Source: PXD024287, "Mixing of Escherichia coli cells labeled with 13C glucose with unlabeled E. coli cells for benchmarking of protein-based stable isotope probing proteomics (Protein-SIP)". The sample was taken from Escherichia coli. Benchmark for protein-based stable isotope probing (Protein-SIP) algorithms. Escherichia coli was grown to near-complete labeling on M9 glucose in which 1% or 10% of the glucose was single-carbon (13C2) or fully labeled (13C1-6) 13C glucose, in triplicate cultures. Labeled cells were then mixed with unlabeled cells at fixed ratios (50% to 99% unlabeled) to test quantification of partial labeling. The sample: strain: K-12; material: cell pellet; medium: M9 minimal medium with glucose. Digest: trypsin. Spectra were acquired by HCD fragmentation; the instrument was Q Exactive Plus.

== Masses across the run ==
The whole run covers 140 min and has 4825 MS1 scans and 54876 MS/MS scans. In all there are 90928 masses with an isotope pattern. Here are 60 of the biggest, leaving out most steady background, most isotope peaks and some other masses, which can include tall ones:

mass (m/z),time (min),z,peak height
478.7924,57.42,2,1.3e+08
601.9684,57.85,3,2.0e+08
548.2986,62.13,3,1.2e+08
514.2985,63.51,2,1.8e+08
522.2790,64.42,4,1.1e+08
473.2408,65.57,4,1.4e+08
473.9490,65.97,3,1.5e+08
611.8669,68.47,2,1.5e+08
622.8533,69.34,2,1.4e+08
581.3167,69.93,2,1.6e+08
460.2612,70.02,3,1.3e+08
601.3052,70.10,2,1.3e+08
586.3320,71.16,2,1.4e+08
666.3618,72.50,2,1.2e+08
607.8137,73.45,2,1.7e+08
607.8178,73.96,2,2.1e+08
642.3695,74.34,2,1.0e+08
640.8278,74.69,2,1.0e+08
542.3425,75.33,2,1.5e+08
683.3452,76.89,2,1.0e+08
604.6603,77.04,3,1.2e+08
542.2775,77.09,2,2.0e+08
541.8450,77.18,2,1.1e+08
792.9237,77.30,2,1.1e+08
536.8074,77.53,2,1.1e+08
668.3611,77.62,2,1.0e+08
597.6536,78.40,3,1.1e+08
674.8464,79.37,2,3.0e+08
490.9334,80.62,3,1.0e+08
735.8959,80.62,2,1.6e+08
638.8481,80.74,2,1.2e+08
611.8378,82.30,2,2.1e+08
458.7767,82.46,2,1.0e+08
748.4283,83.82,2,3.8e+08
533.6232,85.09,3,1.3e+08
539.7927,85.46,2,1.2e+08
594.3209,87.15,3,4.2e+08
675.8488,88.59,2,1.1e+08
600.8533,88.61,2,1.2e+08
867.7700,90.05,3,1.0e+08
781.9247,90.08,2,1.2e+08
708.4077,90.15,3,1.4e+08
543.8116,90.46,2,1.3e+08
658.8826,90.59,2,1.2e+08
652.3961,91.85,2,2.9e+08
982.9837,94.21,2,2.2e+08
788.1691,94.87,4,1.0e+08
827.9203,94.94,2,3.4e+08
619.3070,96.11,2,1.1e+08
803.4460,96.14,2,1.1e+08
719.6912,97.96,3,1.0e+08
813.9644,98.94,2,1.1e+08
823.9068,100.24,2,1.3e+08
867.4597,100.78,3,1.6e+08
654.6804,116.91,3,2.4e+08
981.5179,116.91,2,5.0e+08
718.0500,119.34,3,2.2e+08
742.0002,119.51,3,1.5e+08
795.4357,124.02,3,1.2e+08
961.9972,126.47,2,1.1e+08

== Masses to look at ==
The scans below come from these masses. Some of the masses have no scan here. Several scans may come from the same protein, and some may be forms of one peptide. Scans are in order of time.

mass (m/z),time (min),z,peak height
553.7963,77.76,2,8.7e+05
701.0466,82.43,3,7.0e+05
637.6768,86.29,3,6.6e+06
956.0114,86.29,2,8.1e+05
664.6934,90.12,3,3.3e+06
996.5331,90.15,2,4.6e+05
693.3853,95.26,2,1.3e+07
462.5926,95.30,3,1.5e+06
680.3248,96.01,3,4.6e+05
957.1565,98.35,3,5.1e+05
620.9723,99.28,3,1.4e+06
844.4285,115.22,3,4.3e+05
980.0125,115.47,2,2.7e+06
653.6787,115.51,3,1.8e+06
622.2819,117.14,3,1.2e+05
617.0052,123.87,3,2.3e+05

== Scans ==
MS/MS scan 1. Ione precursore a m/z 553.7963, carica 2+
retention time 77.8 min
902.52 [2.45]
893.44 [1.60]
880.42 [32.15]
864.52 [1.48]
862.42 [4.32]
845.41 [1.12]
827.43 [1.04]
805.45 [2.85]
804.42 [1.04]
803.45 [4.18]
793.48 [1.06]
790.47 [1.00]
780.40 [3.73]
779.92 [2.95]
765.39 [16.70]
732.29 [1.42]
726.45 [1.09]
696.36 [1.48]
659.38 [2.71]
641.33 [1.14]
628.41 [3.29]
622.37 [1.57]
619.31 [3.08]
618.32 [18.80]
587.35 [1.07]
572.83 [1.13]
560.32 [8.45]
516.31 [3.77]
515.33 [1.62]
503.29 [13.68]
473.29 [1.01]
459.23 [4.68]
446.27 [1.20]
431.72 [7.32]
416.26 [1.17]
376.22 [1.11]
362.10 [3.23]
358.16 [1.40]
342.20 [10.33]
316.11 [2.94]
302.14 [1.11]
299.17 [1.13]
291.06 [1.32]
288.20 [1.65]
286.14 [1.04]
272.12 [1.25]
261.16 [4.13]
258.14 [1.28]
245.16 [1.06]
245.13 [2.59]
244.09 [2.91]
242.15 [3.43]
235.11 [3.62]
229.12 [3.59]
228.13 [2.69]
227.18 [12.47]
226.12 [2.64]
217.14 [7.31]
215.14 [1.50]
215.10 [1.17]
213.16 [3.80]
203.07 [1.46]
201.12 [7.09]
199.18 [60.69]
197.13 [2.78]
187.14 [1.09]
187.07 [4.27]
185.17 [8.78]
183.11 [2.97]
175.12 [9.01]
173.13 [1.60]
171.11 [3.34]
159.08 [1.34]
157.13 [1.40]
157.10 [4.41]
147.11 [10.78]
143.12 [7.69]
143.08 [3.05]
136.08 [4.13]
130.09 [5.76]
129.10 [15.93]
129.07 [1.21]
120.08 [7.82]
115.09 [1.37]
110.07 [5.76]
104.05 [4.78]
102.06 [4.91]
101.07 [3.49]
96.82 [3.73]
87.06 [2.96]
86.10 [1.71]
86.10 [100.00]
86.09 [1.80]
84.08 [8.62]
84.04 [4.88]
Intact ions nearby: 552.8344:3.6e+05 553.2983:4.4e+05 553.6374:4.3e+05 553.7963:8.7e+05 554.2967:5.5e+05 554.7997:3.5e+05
Top hit: LIDFN[Deamidated]GGTLR (confidence 0.99)
Protein: Cytosol non-specific dipeptidase (pepD, P15288)
Peak identities:
ion	m/z
imm. L/I	86.10
imm. F	120.08
int. GT	159.08
y1	175.12
int. TL-CO	187.14
int. TL-H2O	197.13
a2	199.18
int. ID-CO	201.12
int. TL	215.14
b2	227.18
int. ID	229.12
y2	288.20
b3	342.20
y4	446.27
y5	503.29
y6	618.32
y7	765.39
y8	880.42

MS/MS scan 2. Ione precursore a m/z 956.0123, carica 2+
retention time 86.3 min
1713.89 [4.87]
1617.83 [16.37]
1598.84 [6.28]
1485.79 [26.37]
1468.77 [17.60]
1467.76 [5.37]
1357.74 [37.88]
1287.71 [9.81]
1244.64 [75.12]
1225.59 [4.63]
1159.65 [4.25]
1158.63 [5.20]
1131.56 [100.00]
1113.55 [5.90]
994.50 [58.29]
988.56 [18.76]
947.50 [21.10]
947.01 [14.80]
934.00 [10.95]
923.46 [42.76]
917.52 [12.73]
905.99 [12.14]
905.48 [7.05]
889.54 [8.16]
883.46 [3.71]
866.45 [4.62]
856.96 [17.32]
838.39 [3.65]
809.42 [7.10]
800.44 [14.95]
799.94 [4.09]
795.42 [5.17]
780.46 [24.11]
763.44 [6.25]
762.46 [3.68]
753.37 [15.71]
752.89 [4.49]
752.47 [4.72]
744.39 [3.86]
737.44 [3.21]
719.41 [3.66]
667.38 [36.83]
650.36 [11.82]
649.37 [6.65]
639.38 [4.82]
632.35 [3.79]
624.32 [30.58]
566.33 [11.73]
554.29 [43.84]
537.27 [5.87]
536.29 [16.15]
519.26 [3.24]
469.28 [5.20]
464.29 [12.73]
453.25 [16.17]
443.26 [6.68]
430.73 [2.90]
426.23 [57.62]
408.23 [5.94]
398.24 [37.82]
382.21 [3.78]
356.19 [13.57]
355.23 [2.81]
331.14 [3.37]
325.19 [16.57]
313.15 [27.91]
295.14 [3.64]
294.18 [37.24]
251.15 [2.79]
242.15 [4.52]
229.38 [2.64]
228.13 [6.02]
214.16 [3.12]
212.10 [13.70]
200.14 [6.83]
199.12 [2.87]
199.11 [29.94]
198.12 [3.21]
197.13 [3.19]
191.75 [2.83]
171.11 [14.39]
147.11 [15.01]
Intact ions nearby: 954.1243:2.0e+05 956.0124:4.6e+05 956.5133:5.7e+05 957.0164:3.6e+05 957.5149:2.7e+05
Top hit: TPNIQIIHAGLEC[Carbamidomethyl]GLFK (confidence 0.99)
Protein: Cytosol non-specific dipeptidase (pepD, P15288)
Peak identities:
ion	m/z
y1	147.11
a2	171.11
b2	199.11
int. NI-CO	200.14
int. PN	212.10
int. IQ-CO	214.16
int. NI	228.13
int. IQ	242.15
int. IH	251.15
y2	294.18
b3-H2O	295.14
b3	313.15
int. PNI	325.19
int. C[Carbamidomethyl]GL	331.14
int. IQI	355.23
int. NIQ	356.19
a4	398.24
b4-H2O	408.23
b4	426.23
int. PNIQ	453.25
y4	464.29
int. NIQI	469.28
b5-H2O	536.29
b5-NH3	537.27
b5	554.29
int. PNIQI	566.33
y5	624.32
a6	639.38
b6-H2O	649.37
b6-NH3	650.36
b6	667.38
a7	752.47
b14^2+	752.89
y6	753.37
b7-H2O	762.46
b7-NH3	763.44
b7	780.46
y14^2+	799.94
b15^2+	809.42
y15^2+	856.96
y7	866.45
y16^2+	905.48
y16^2+ 13C	905.99
b8	917.52
y8	923.46
precursor-H2O^2+	947.01
precursor-NH3^2+	947.50
b9	988.56
y9	994.50
y10-H2O	1113.55
y10	1131.56
y11	1244.64
b12	1287.71
y12	1357.74
y13-H2O	1467.76
y13-NH3	1468.77
y13	1485.79
y14	1598.84
b15	1617.83

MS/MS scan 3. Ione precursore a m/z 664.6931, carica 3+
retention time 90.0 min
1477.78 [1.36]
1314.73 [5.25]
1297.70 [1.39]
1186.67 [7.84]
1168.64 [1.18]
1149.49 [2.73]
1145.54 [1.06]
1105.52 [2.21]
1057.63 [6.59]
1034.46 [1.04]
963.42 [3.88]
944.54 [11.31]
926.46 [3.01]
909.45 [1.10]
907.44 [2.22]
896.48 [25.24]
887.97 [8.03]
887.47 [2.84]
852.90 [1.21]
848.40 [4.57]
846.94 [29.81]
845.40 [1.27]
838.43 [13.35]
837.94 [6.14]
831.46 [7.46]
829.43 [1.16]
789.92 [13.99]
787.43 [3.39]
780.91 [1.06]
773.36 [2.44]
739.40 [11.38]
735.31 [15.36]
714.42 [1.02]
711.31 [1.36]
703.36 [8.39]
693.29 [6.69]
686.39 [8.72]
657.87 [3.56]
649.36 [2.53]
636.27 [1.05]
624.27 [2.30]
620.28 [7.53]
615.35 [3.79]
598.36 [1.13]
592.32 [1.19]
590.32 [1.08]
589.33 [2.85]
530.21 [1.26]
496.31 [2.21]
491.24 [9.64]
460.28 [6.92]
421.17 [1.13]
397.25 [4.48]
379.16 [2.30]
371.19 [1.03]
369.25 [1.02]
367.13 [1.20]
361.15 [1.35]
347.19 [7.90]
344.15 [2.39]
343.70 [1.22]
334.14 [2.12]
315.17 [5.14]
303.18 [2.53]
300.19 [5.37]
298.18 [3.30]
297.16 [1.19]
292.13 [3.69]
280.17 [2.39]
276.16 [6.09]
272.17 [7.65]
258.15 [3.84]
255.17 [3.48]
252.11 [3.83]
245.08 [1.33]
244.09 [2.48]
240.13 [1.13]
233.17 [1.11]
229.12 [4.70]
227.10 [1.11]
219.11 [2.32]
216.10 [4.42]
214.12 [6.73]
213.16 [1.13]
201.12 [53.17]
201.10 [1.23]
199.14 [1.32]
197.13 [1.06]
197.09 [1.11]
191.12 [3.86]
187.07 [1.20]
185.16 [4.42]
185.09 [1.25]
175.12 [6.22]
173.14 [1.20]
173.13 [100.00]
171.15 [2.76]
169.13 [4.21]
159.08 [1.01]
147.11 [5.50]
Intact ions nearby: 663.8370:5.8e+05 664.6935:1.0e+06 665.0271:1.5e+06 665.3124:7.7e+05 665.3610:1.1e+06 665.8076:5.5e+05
Top hit: SLVNTYQEILKNELAEK (confidence 0.99)
Protein: Cytosol non-specific dipeptidase (pepD, P15288)
Peak identities:
ion	m/z
y1	147.11
a2	173.13
int. LV-CO	185.16
b2	201.12
int. LV	213.16
int. VN	214.12
int. NT	216.10
int. NE	244.09
y2-H2O	258.15
y2	276.16
int. YQ	292.13
int. VNT-H2O	297.16
b3	300.19
int. VNT	315.17
y3	347.19
int. NTY-H2O	361.15
int. QEI	371.19
int. NTY	379.16
int. YQE	421.17
y4	460.28
y11-NH3^2+	649.36
y11^2+	657.87
y6	703.36
y12^2+	739.40
y13^2+	789.92
y7	831.46
y14-H2O^2+	837.94
y14-NH3^2+	838.43
y14^2+	846.94
y15-H2O^2+	887.47
y15-NH3^2+	887.97
y15^2+	896.48
y8	944.54
y9	1057.63
y10	1186.67
y11-NH3	1297.70
y11	1314.73
y12	1477.78

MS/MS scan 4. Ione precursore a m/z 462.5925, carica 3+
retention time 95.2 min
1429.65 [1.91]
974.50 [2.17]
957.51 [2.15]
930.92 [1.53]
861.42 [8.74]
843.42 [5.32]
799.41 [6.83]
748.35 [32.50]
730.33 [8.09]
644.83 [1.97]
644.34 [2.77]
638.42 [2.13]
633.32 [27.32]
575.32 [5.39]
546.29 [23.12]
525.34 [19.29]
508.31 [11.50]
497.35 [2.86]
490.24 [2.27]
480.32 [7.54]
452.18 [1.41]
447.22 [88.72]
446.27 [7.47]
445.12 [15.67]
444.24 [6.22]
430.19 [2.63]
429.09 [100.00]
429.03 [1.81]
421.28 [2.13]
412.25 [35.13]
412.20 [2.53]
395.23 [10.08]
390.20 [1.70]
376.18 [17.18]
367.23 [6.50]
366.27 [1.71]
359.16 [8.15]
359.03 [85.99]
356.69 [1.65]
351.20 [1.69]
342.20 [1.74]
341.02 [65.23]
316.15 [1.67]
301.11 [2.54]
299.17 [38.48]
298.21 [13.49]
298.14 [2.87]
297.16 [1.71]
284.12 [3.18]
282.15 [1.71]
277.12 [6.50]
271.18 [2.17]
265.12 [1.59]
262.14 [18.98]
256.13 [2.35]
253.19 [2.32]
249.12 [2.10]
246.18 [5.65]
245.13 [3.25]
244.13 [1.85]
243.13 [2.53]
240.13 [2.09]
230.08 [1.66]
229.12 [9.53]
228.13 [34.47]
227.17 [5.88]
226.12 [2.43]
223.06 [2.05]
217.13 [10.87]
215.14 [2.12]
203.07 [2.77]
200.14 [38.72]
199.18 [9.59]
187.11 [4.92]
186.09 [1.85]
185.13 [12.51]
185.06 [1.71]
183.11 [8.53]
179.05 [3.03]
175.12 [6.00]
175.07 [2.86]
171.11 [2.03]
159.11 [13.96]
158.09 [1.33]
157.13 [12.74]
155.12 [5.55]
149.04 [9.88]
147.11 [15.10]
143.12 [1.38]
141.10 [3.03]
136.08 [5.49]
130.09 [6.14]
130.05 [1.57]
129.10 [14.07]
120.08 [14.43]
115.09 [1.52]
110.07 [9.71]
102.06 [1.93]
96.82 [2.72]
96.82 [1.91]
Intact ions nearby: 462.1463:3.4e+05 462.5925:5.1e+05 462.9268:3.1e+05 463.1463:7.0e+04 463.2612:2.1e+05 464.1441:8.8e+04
Top hit: NLALLLDSVANDK (confidence 0.99)
Protein: Cytosol non-specific dipeptidase (pepD, P15288)
Peak identities:
ion	m/z
y1-H2O	129.10
y1-NH3	130.09
int. VA-CO	143.12
y1	147.11
int. LA-CO	157.13
int. AN-CO	158.09
int. SV-CO	159.11
int. VA	171.11
int. DS-CO	175.07
int. DS-H2O	185.06
int. LA	185.13
int. AN	186.09
int. SV	187.11
int. LL-CO	199.18
a2	200.14
int. DS	203.07
int. LL	227.17
b2	228.13
int. LD	229.12
int. ND	230.08
y2-H2O	244.13
y2	262.14
a3	271.18
b3-NH3	282.15
int. LDS-H2O	298.14
int. LAL	298.21
b3	299.17
int. AND	301.11
int. LDS	316.15
int. LLD	342.20
y3-NH3	359.16
y3	376.18
b4-NH3	395.23
b4	412.25
y4-NH3	430.19
y4	447.22
a5	497.35
b5-NH3	508.31
b5	525.34
y5	546.29
y6	633.32
b6	638.42
y7-H2O	730.33
y7	748.35
y8-H2O	843.42
y8	861.42

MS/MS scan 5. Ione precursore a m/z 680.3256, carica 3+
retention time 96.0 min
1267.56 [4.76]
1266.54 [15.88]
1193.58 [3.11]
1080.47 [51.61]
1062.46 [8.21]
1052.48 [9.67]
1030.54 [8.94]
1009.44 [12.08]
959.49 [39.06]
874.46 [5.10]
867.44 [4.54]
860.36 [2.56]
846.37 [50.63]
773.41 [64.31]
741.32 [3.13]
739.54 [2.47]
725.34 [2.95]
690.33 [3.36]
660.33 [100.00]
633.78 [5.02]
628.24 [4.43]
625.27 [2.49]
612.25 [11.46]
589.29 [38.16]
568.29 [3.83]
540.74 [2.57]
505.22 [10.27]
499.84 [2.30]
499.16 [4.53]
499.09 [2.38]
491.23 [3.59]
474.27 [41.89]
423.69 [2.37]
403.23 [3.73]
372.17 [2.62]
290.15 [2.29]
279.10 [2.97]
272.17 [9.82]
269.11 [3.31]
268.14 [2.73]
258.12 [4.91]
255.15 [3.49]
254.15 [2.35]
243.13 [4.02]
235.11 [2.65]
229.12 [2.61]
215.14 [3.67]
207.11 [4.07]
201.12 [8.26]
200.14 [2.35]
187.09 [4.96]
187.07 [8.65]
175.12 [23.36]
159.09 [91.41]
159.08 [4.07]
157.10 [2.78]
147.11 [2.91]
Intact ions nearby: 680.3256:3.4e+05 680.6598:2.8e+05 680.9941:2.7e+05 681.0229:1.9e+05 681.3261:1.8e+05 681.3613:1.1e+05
Top hit: QRPDAYDYAWLADALDR (confidence 0.99)
Protein: Protein HemY (hemY, P0ACB9)
Peak identities:
ion	m/z
imm. W	159.09
y1	175.12
int. DA	187.07
int. LD-CO	201.12
int. AY-CO	207.11
int. LD	229.12
int. AY	235.11
int. AW	258.12
b2-NH3	268.14
int. YD	279.10
y2	290.15
y3	403.23
b7^2+	423.69
y4	474.27
b8^2+	505.22
b9^2+	540.74
b5	568.29
y5	589.29
b10-NH3^2+	625.27
b10^2+	633.78
y6	660.33
b11^2+	690.33
y7	773.41
b7	846.37
y8	959.49
b8	1009.44
y9	1030.54
a9	1052.48
b9-H2O	1062.46
b9	1080.47
y10	1193.58
b10	1266.54

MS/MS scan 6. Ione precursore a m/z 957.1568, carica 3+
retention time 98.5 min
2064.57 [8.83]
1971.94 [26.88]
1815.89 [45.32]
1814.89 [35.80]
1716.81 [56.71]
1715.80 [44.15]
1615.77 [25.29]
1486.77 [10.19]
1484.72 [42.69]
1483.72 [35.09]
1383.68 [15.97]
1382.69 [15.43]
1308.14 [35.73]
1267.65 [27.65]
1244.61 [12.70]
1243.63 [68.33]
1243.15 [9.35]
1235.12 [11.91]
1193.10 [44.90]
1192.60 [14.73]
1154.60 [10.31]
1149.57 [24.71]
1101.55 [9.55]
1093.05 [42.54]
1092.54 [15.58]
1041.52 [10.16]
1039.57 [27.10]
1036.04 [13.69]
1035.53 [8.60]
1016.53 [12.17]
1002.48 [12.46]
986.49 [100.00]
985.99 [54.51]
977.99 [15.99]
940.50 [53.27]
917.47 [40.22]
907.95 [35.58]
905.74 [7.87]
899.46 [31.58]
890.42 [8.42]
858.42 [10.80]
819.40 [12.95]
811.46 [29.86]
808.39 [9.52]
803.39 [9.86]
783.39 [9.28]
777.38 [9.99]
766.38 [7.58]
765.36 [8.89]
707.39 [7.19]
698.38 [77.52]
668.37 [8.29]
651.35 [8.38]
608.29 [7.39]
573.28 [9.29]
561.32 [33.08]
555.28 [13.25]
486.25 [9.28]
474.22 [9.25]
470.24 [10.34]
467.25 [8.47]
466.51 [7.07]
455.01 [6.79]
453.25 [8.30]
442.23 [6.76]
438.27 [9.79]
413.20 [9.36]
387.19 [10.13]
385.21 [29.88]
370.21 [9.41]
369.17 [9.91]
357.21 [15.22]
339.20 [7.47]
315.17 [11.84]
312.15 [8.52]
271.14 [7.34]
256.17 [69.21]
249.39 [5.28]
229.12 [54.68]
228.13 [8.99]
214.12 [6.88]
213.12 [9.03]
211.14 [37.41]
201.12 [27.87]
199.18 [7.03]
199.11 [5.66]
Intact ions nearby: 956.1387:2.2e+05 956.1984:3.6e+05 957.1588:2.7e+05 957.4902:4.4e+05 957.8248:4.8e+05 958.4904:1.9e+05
Top hit: GVVETSLNVGVVTMTDNNVEIHC[Carbamidomethyl]LIR (confidence 0.99)
Protein: Cytosol non-specific dipeptidase (pepD, P15288)
Peak identities:
ion	m/z
b3	256.17
int. NVG	271.14
int. SLN	315.17
a4	357.21
int. NVGV	370.21
b4	385.21
b5	486.25
b6-H2O	555.28
y4	561.32
b6	573.28
y5	698.38
b8-NH3	783.39
y6	811.46
y14^2+	858.42
y15^2+	907.95
y7	940.50
y17^2+	985.99
y17^2+ 13C	986.49
y18^2+	1035.53
y18^2+ 13C	1036.04
y8	1039.57
y19^2+	1092.54
y21^2+	1192.60
y22^2+	1243.15
y10	1267.65
y11	1382.69
y11 13C	1383.68
y12	1483.72
y12 13C	1484.72
y14	1715.80
y14 13C	1716.81
y15	1814.89
y15 13C	1815.89

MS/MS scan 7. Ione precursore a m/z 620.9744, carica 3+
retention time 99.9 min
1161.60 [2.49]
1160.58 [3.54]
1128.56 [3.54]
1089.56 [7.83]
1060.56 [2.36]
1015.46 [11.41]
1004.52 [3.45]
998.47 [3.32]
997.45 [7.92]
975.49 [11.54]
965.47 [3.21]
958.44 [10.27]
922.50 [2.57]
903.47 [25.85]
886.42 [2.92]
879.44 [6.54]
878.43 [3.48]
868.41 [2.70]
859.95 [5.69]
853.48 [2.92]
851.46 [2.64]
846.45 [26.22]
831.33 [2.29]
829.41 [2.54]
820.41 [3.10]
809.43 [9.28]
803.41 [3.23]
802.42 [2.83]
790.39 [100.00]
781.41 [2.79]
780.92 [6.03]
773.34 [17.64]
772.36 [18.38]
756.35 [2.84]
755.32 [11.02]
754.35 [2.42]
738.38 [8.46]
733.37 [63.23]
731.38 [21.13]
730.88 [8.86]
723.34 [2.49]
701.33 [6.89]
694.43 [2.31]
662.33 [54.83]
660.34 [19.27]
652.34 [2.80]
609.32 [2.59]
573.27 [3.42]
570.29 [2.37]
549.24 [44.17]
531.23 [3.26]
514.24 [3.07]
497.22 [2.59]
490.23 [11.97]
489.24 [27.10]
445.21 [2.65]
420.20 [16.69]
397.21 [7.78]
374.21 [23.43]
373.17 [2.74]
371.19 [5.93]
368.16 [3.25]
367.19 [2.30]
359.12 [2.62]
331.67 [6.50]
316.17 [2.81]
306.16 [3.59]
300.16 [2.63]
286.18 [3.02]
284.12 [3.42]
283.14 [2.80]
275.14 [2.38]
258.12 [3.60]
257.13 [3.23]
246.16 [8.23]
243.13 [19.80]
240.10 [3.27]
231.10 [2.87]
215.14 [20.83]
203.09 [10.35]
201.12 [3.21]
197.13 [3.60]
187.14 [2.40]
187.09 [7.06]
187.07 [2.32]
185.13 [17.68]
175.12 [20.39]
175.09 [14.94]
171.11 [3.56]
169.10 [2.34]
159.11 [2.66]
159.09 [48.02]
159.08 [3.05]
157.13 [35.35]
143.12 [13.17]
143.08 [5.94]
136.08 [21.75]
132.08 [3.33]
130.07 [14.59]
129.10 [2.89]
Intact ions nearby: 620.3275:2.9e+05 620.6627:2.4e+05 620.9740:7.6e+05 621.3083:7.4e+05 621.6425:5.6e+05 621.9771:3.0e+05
Top hit: AMLEQQAWIGLMDQAR (confidence 0.99)
Protein: Protein HemY (hemY, P0ACB9)
Peak identities:
ion	m/z
imm. W	159.09
a2	175.09
y1	175.12
b2	203.09
y2	246.16
b3	316.17
y6^2+	367.19
int. LEQ	371.19
y3	374.21
b4	445.21
y4	489.24
int. QQAW	514.24
b5	573.27
b6	701.33
y6	733.37
b7-H2O	754.35
b7	772.36
y7	790.39
y8	903.47
b8	958.44
y9	1089.56
b10	1128.56
y10	1160.58

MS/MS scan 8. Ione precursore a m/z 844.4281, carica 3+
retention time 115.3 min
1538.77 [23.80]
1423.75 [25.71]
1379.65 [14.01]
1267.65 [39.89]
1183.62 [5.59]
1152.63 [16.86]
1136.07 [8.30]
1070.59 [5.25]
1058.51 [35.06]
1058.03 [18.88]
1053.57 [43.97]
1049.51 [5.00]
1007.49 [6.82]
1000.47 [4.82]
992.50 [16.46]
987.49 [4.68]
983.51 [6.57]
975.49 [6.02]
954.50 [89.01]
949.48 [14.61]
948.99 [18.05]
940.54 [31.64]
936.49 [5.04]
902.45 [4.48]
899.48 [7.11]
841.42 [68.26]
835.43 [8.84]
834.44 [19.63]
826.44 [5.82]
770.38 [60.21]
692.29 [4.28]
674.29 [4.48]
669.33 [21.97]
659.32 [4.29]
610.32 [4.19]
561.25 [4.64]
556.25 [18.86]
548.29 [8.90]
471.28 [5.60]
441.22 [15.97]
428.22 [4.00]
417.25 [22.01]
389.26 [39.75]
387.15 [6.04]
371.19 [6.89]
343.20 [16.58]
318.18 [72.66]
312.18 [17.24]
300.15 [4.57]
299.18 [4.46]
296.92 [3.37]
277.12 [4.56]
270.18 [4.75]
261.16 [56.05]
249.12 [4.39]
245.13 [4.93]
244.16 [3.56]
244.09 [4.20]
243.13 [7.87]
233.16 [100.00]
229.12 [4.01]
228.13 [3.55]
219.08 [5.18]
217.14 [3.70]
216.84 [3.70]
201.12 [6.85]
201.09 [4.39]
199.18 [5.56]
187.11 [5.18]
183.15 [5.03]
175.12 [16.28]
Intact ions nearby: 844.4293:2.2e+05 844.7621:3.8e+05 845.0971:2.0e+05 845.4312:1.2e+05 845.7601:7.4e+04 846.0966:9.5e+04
Top hit: FIGVMSGTSLDGVDVVLATIDEHR (confidence 0.99)
Protein: Anhydro-N-acetylmuramic acid kinase (anmK, P77570)
Peak identities:
ion	m/z
y1	175.12
int. SL	201.12
int. MS	219.08
int. LD	229.12
a2	233.16
b2	261.16
int. IGV	270.18
y2	312.18
b3	318.18
int. GVDV	371.19
int. DGVD	387.15
a4	389.26
b4	417.25
y3	441.22
b5	548.29
y4	556.25
y5	669.33
y6	770.38
y15^2+	826.44
y7	841.42
y8-H2O	936.49
y18^2+	948.99
y8	954.50
b10-H2O	975.49
y19^2+	992.50
y20-NH3^2+	1049.51
y9	1053.57
y20^2+	1058.03
y22^2+	1136.07
y10	1152.63
y11	1267.65
b14	1379.65
y13	1423.75
y14	1538.77

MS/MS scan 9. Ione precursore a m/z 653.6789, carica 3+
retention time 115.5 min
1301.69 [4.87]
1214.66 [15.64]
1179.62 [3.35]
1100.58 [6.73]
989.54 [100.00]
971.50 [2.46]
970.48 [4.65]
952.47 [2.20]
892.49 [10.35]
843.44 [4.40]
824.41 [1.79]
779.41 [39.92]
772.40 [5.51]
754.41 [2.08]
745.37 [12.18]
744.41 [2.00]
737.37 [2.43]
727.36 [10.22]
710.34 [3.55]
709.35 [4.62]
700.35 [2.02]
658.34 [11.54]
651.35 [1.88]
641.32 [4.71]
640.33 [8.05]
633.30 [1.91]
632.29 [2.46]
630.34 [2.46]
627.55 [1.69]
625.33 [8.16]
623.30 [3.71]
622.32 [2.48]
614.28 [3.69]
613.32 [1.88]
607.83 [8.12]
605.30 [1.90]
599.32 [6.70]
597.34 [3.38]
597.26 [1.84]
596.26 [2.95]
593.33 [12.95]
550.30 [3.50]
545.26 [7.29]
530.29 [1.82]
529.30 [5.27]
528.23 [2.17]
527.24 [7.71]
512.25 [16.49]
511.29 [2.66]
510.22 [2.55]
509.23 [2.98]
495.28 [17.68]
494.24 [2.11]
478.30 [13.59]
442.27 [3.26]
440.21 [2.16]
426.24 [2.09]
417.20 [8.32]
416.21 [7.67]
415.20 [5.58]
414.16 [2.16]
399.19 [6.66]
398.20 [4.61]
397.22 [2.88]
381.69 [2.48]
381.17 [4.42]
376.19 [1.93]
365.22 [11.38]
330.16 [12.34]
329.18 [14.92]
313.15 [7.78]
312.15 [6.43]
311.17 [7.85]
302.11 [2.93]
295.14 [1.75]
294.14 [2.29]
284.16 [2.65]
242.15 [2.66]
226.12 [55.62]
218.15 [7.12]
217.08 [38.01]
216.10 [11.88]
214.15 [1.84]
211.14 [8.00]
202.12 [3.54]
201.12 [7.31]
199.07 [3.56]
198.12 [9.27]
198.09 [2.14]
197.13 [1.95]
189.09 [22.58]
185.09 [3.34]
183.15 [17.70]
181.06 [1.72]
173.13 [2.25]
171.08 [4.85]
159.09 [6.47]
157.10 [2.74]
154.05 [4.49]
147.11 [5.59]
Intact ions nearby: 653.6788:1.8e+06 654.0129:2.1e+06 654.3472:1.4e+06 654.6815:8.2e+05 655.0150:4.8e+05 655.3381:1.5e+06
Top hit: SELSQLSPQPLWDIFAK (confidence 0.99)
Protein: Cytosol non-specific dipeptidase (pepD, P15288)
Peak identities:
ion	m/z
y1	147.11
int. SP-CO	157.10
imm. W	159.09
int. PL-CO	183.15
int. SP	185.09
a2	189.09
int. SQ-H2O	198.09
int. PQ-CO	198.12
b2-H2O	199.07
y2-NH3	201.12
int. PL	211.14
int. QL-CO	214.15
int. SQ	216.10
b2	217.08
y2	218.15
int. PQ	226.12
int. QL	242.15
int. SPQ-H2O	295.14
int. WD	302.11
int. LSQ-H2O	311.17
b3-H2O	312.15
int. SPQ	313.15
int. LSQ	329.18
b3	330.16
y3	365.22
int. DIF	376.19
y6-NH3^2+	381.69
int. PLW	397.22
b4-H2O	399.19
int. LWD	415.20
int. SQLS	416.21
b4	417.20
int. LSQL	442.27
y4	478.30
y8^2+	495.28
int. PLWD	512.25
b5-H2O	527.24
b5-NH3	528.23
b5	545.26
y9-H2O^2+	550.30
y5	593.33
y10-NH3^2+	599.32
y10^2+	607.83
int. PLWDI	625.33
a6	630.34
b6-H2O	640.33
y11^2+	651.35
b6	658.34
b7-H2O	727.36
b7	745.37
int. PLWDIF	772.40
y6	779.41
b8-H2O	824.41
y7	892.49
b9-H2O	952.47
b9	970.48
y8	989.54
y9-NH3	1100.58
y10	1214.66
y11	1301.69

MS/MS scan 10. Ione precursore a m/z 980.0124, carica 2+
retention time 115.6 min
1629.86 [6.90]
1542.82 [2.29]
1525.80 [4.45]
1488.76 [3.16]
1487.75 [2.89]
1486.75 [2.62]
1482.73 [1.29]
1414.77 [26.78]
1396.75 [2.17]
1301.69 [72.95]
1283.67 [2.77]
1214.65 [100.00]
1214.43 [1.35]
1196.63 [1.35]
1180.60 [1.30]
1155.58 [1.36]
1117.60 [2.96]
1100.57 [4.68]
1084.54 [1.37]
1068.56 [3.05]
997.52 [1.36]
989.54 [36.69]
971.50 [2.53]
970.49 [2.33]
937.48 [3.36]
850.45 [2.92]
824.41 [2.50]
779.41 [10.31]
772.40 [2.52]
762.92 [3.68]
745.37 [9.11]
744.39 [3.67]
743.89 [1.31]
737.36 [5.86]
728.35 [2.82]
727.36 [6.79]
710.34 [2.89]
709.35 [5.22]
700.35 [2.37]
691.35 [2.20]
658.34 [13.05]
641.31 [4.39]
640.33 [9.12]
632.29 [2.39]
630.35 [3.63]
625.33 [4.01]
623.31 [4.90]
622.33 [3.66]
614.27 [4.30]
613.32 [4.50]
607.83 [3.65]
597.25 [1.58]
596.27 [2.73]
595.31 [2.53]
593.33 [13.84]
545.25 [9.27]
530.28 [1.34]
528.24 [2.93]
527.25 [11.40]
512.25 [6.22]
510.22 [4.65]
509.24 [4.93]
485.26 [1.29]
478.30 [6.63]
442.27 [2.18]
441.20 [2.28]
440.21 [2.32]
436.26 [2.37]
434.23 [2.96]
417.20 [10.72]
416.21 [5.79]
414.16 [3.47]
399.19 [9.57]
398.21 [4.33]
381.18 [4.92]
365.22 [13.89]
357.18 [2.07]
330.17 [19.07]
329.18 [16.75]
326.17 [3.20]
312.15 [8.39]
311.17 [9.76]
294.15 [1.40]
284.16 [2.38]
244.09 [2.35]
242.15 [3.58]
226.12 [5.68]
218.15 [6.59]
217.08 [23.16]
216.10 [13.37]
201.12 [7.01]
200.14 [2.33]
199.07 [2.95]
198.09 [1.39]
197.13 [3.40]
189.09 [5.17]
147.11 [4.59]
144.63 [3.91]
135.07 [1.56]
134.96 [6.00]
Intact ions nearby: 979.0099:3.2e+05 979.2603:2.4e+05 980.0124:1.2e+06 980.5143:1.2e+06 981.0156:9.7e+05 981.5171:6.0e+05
The same neutral mass as scan 9, in a different charge state and at about the same time. The peaks in common include that scan's y3, y4, y5, y6, y8, y10, y10^2+ and y11.
Top hit: SELSQLSPQPLWDIFAK (confidence 0.99)
Protein: Cytosol non-specific dipeptidase (pepD, P15288)
Peak identities:
ion	m/z
y1	147.11
a2	189.09
int. SQ-H2O	198.09
b2-H2O	199.07
y2-H2O	200.14
y2-NH3	201.12
int. SQ	216.10
b2	217.08
y2	218.15
int. PQ	226.12
int. QL	242.15
int. LSQ-H2O	311.17
b3-H2O	312.15
int. LSQ	329.18
b3	330.17
y3	365.22
b4-H2O	399.19
int. SQLS	416.21
b4	417.20
int. PQPL	436.26
int. LSQL	442.27
y4	478.30
int. PLWD	512.25
b5-H2O	527.25
b5	545.25
y5	593.33
y10^2+	607.83
int. PLWDI	625.33
a6	630.35
b6-H2O	640.33
b6-NH3	641.31
b6	658.34
b7-H2O	727.36
int. PQPLWD	737.36
b7	745.37
y13-H2O^2+	762.92
int. PLWDIF	772.40
y6	779.41
b8-H2O	824.41
precursor-NH3^2+	971.50
y8	989.54
y9-NH3	1100.57
y9	1117.60
y10	1214.65
y11-H2O	1283.67
y11	1301.69
y12	1414.77
y13-NH3	1525.80
y13	1542.82
y14	1629.86

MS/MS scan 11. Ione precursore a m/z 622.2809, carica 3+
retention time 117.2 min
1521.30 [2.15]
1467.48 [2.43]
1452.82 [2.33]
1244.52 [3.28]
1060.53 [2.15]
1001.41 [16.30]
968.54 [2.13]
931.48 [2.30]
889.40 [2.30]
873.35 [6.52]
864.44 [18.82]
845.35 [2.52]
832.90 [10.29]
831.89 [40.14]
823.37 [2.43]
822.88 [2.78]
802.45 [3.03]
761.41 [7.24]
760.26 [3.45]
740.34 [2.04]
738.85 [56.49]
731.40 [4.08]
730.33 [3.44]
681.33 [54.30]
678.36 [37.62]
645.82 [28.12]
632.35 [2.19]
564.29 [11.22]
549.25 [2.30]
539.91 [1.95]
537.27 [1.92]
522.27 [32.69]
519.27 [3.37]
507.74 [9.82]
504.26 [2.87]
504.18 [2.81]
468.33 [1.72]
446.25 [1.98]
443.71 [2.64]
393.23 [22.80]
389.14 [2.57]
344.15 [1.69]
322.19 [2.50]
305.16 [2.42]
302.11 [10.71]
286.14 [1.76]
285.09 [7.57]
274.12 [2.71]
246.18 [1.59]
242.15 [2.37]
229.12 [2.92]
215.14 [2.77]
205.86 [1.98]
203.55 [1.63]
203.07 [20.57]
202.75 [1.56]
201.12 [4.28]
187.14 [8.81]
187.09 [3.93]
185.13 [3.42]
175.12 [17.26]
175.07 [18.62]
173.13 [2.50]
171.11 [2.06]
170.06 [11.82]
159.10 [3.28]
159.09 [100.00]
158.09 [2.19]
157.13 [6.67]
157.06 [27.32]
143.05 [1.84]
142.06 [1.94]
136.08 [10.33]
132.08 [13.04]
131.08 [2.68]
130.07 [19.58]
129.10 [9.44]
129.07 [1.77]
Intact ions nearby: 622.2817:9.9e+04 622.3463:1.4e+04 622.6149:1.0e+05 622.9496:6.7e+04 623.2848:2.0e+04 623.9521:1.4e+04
Top hit: not identified

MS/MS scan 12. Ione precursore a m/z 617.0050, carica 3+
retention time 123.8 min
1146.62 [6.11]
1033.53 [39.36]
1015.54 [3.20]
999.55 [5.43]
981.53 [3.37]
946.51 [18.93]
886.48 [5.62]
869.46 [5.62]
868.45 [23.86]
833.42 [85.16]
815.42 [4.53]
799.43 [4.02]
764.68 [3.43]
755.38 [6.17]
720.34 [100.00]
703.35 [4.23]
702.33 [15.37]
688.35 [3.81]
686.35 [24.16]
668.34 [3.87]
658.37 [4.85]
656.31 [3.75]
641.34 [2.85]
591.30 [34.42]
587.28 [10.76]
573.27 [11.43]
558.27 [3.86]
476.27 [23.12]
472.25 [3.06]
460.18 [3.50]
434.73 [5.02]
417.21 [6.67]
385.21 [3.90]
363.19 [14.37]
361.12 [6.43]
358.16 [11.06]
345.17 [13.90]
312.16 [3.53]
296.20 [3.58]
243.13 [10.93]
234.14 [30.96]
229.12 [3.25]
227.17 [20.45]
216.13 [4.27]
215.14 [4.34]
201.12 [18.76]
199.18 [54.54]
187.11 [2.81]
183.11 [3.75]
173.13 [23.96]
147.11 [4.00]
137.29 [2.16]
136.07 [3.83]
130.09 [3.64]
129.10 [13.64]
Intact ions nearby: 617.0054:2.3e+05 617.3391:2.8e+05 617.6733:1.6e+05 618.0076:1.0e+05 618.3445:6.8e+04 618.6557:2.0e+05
Top hit: no peptide assigned

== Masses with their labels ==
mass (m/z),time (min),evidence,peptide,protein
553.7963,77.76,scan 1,LIDFN[Deamidated]GGTLR,pepD
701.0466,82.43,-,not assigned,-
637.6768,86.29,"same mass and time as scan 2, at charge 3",TPNIQIIHAGLEC[Carbamidomethyl]GLFK,pepD
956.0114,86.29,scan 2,TPNIQIIHAGLEC[Carbamidomethyl]GLFK,pepD
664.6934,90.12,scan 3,SLVNTYQEILKNELAEK,pepD
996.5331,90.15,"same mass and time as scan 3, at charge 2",SLVNTYQEILKNELAEK,pepD
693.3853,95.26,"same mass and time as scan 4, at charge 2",NLALLLDSVANDK,pepD
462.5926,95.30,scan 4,NLALLLDSVANDK,pepD
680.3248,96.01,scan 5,QRPDAYDYAWLADALDR,hemY
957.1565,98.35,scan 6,GVVETSLNVGVVTMTDNNVEIHC[Carbamidomethyl]LIR,pepD
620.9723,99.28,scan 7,AMLEQQAWIGLMDQAR,hemY
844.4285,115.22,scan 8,FIGVMSGTSLDGVDVVLATIDEHR,anmK
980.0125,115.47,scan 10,SELSQLSPQPLWDIFAK,pepD
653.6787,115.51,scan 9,SELSQLSPQPLWDIFAK,pepD
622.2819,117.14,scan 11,not assigned,-
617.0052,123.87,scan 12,not assigned,-

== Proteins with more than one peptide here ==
- Scans 1, 2, 3, 4, 6, 9 and 10: 6 peptides of Cytosol non-specific dipeptidase (pepD, P15288). These scans cover residues 2-18, 246-255, 278-294, 297-309, 340-365 and 422-438 of its 485 residues.
- Scans 5 and 7: 2 peptides of Protein HemY (hemY, P0ACB9). These scans cover residues 225-240 and 357-373 of its 398 residues.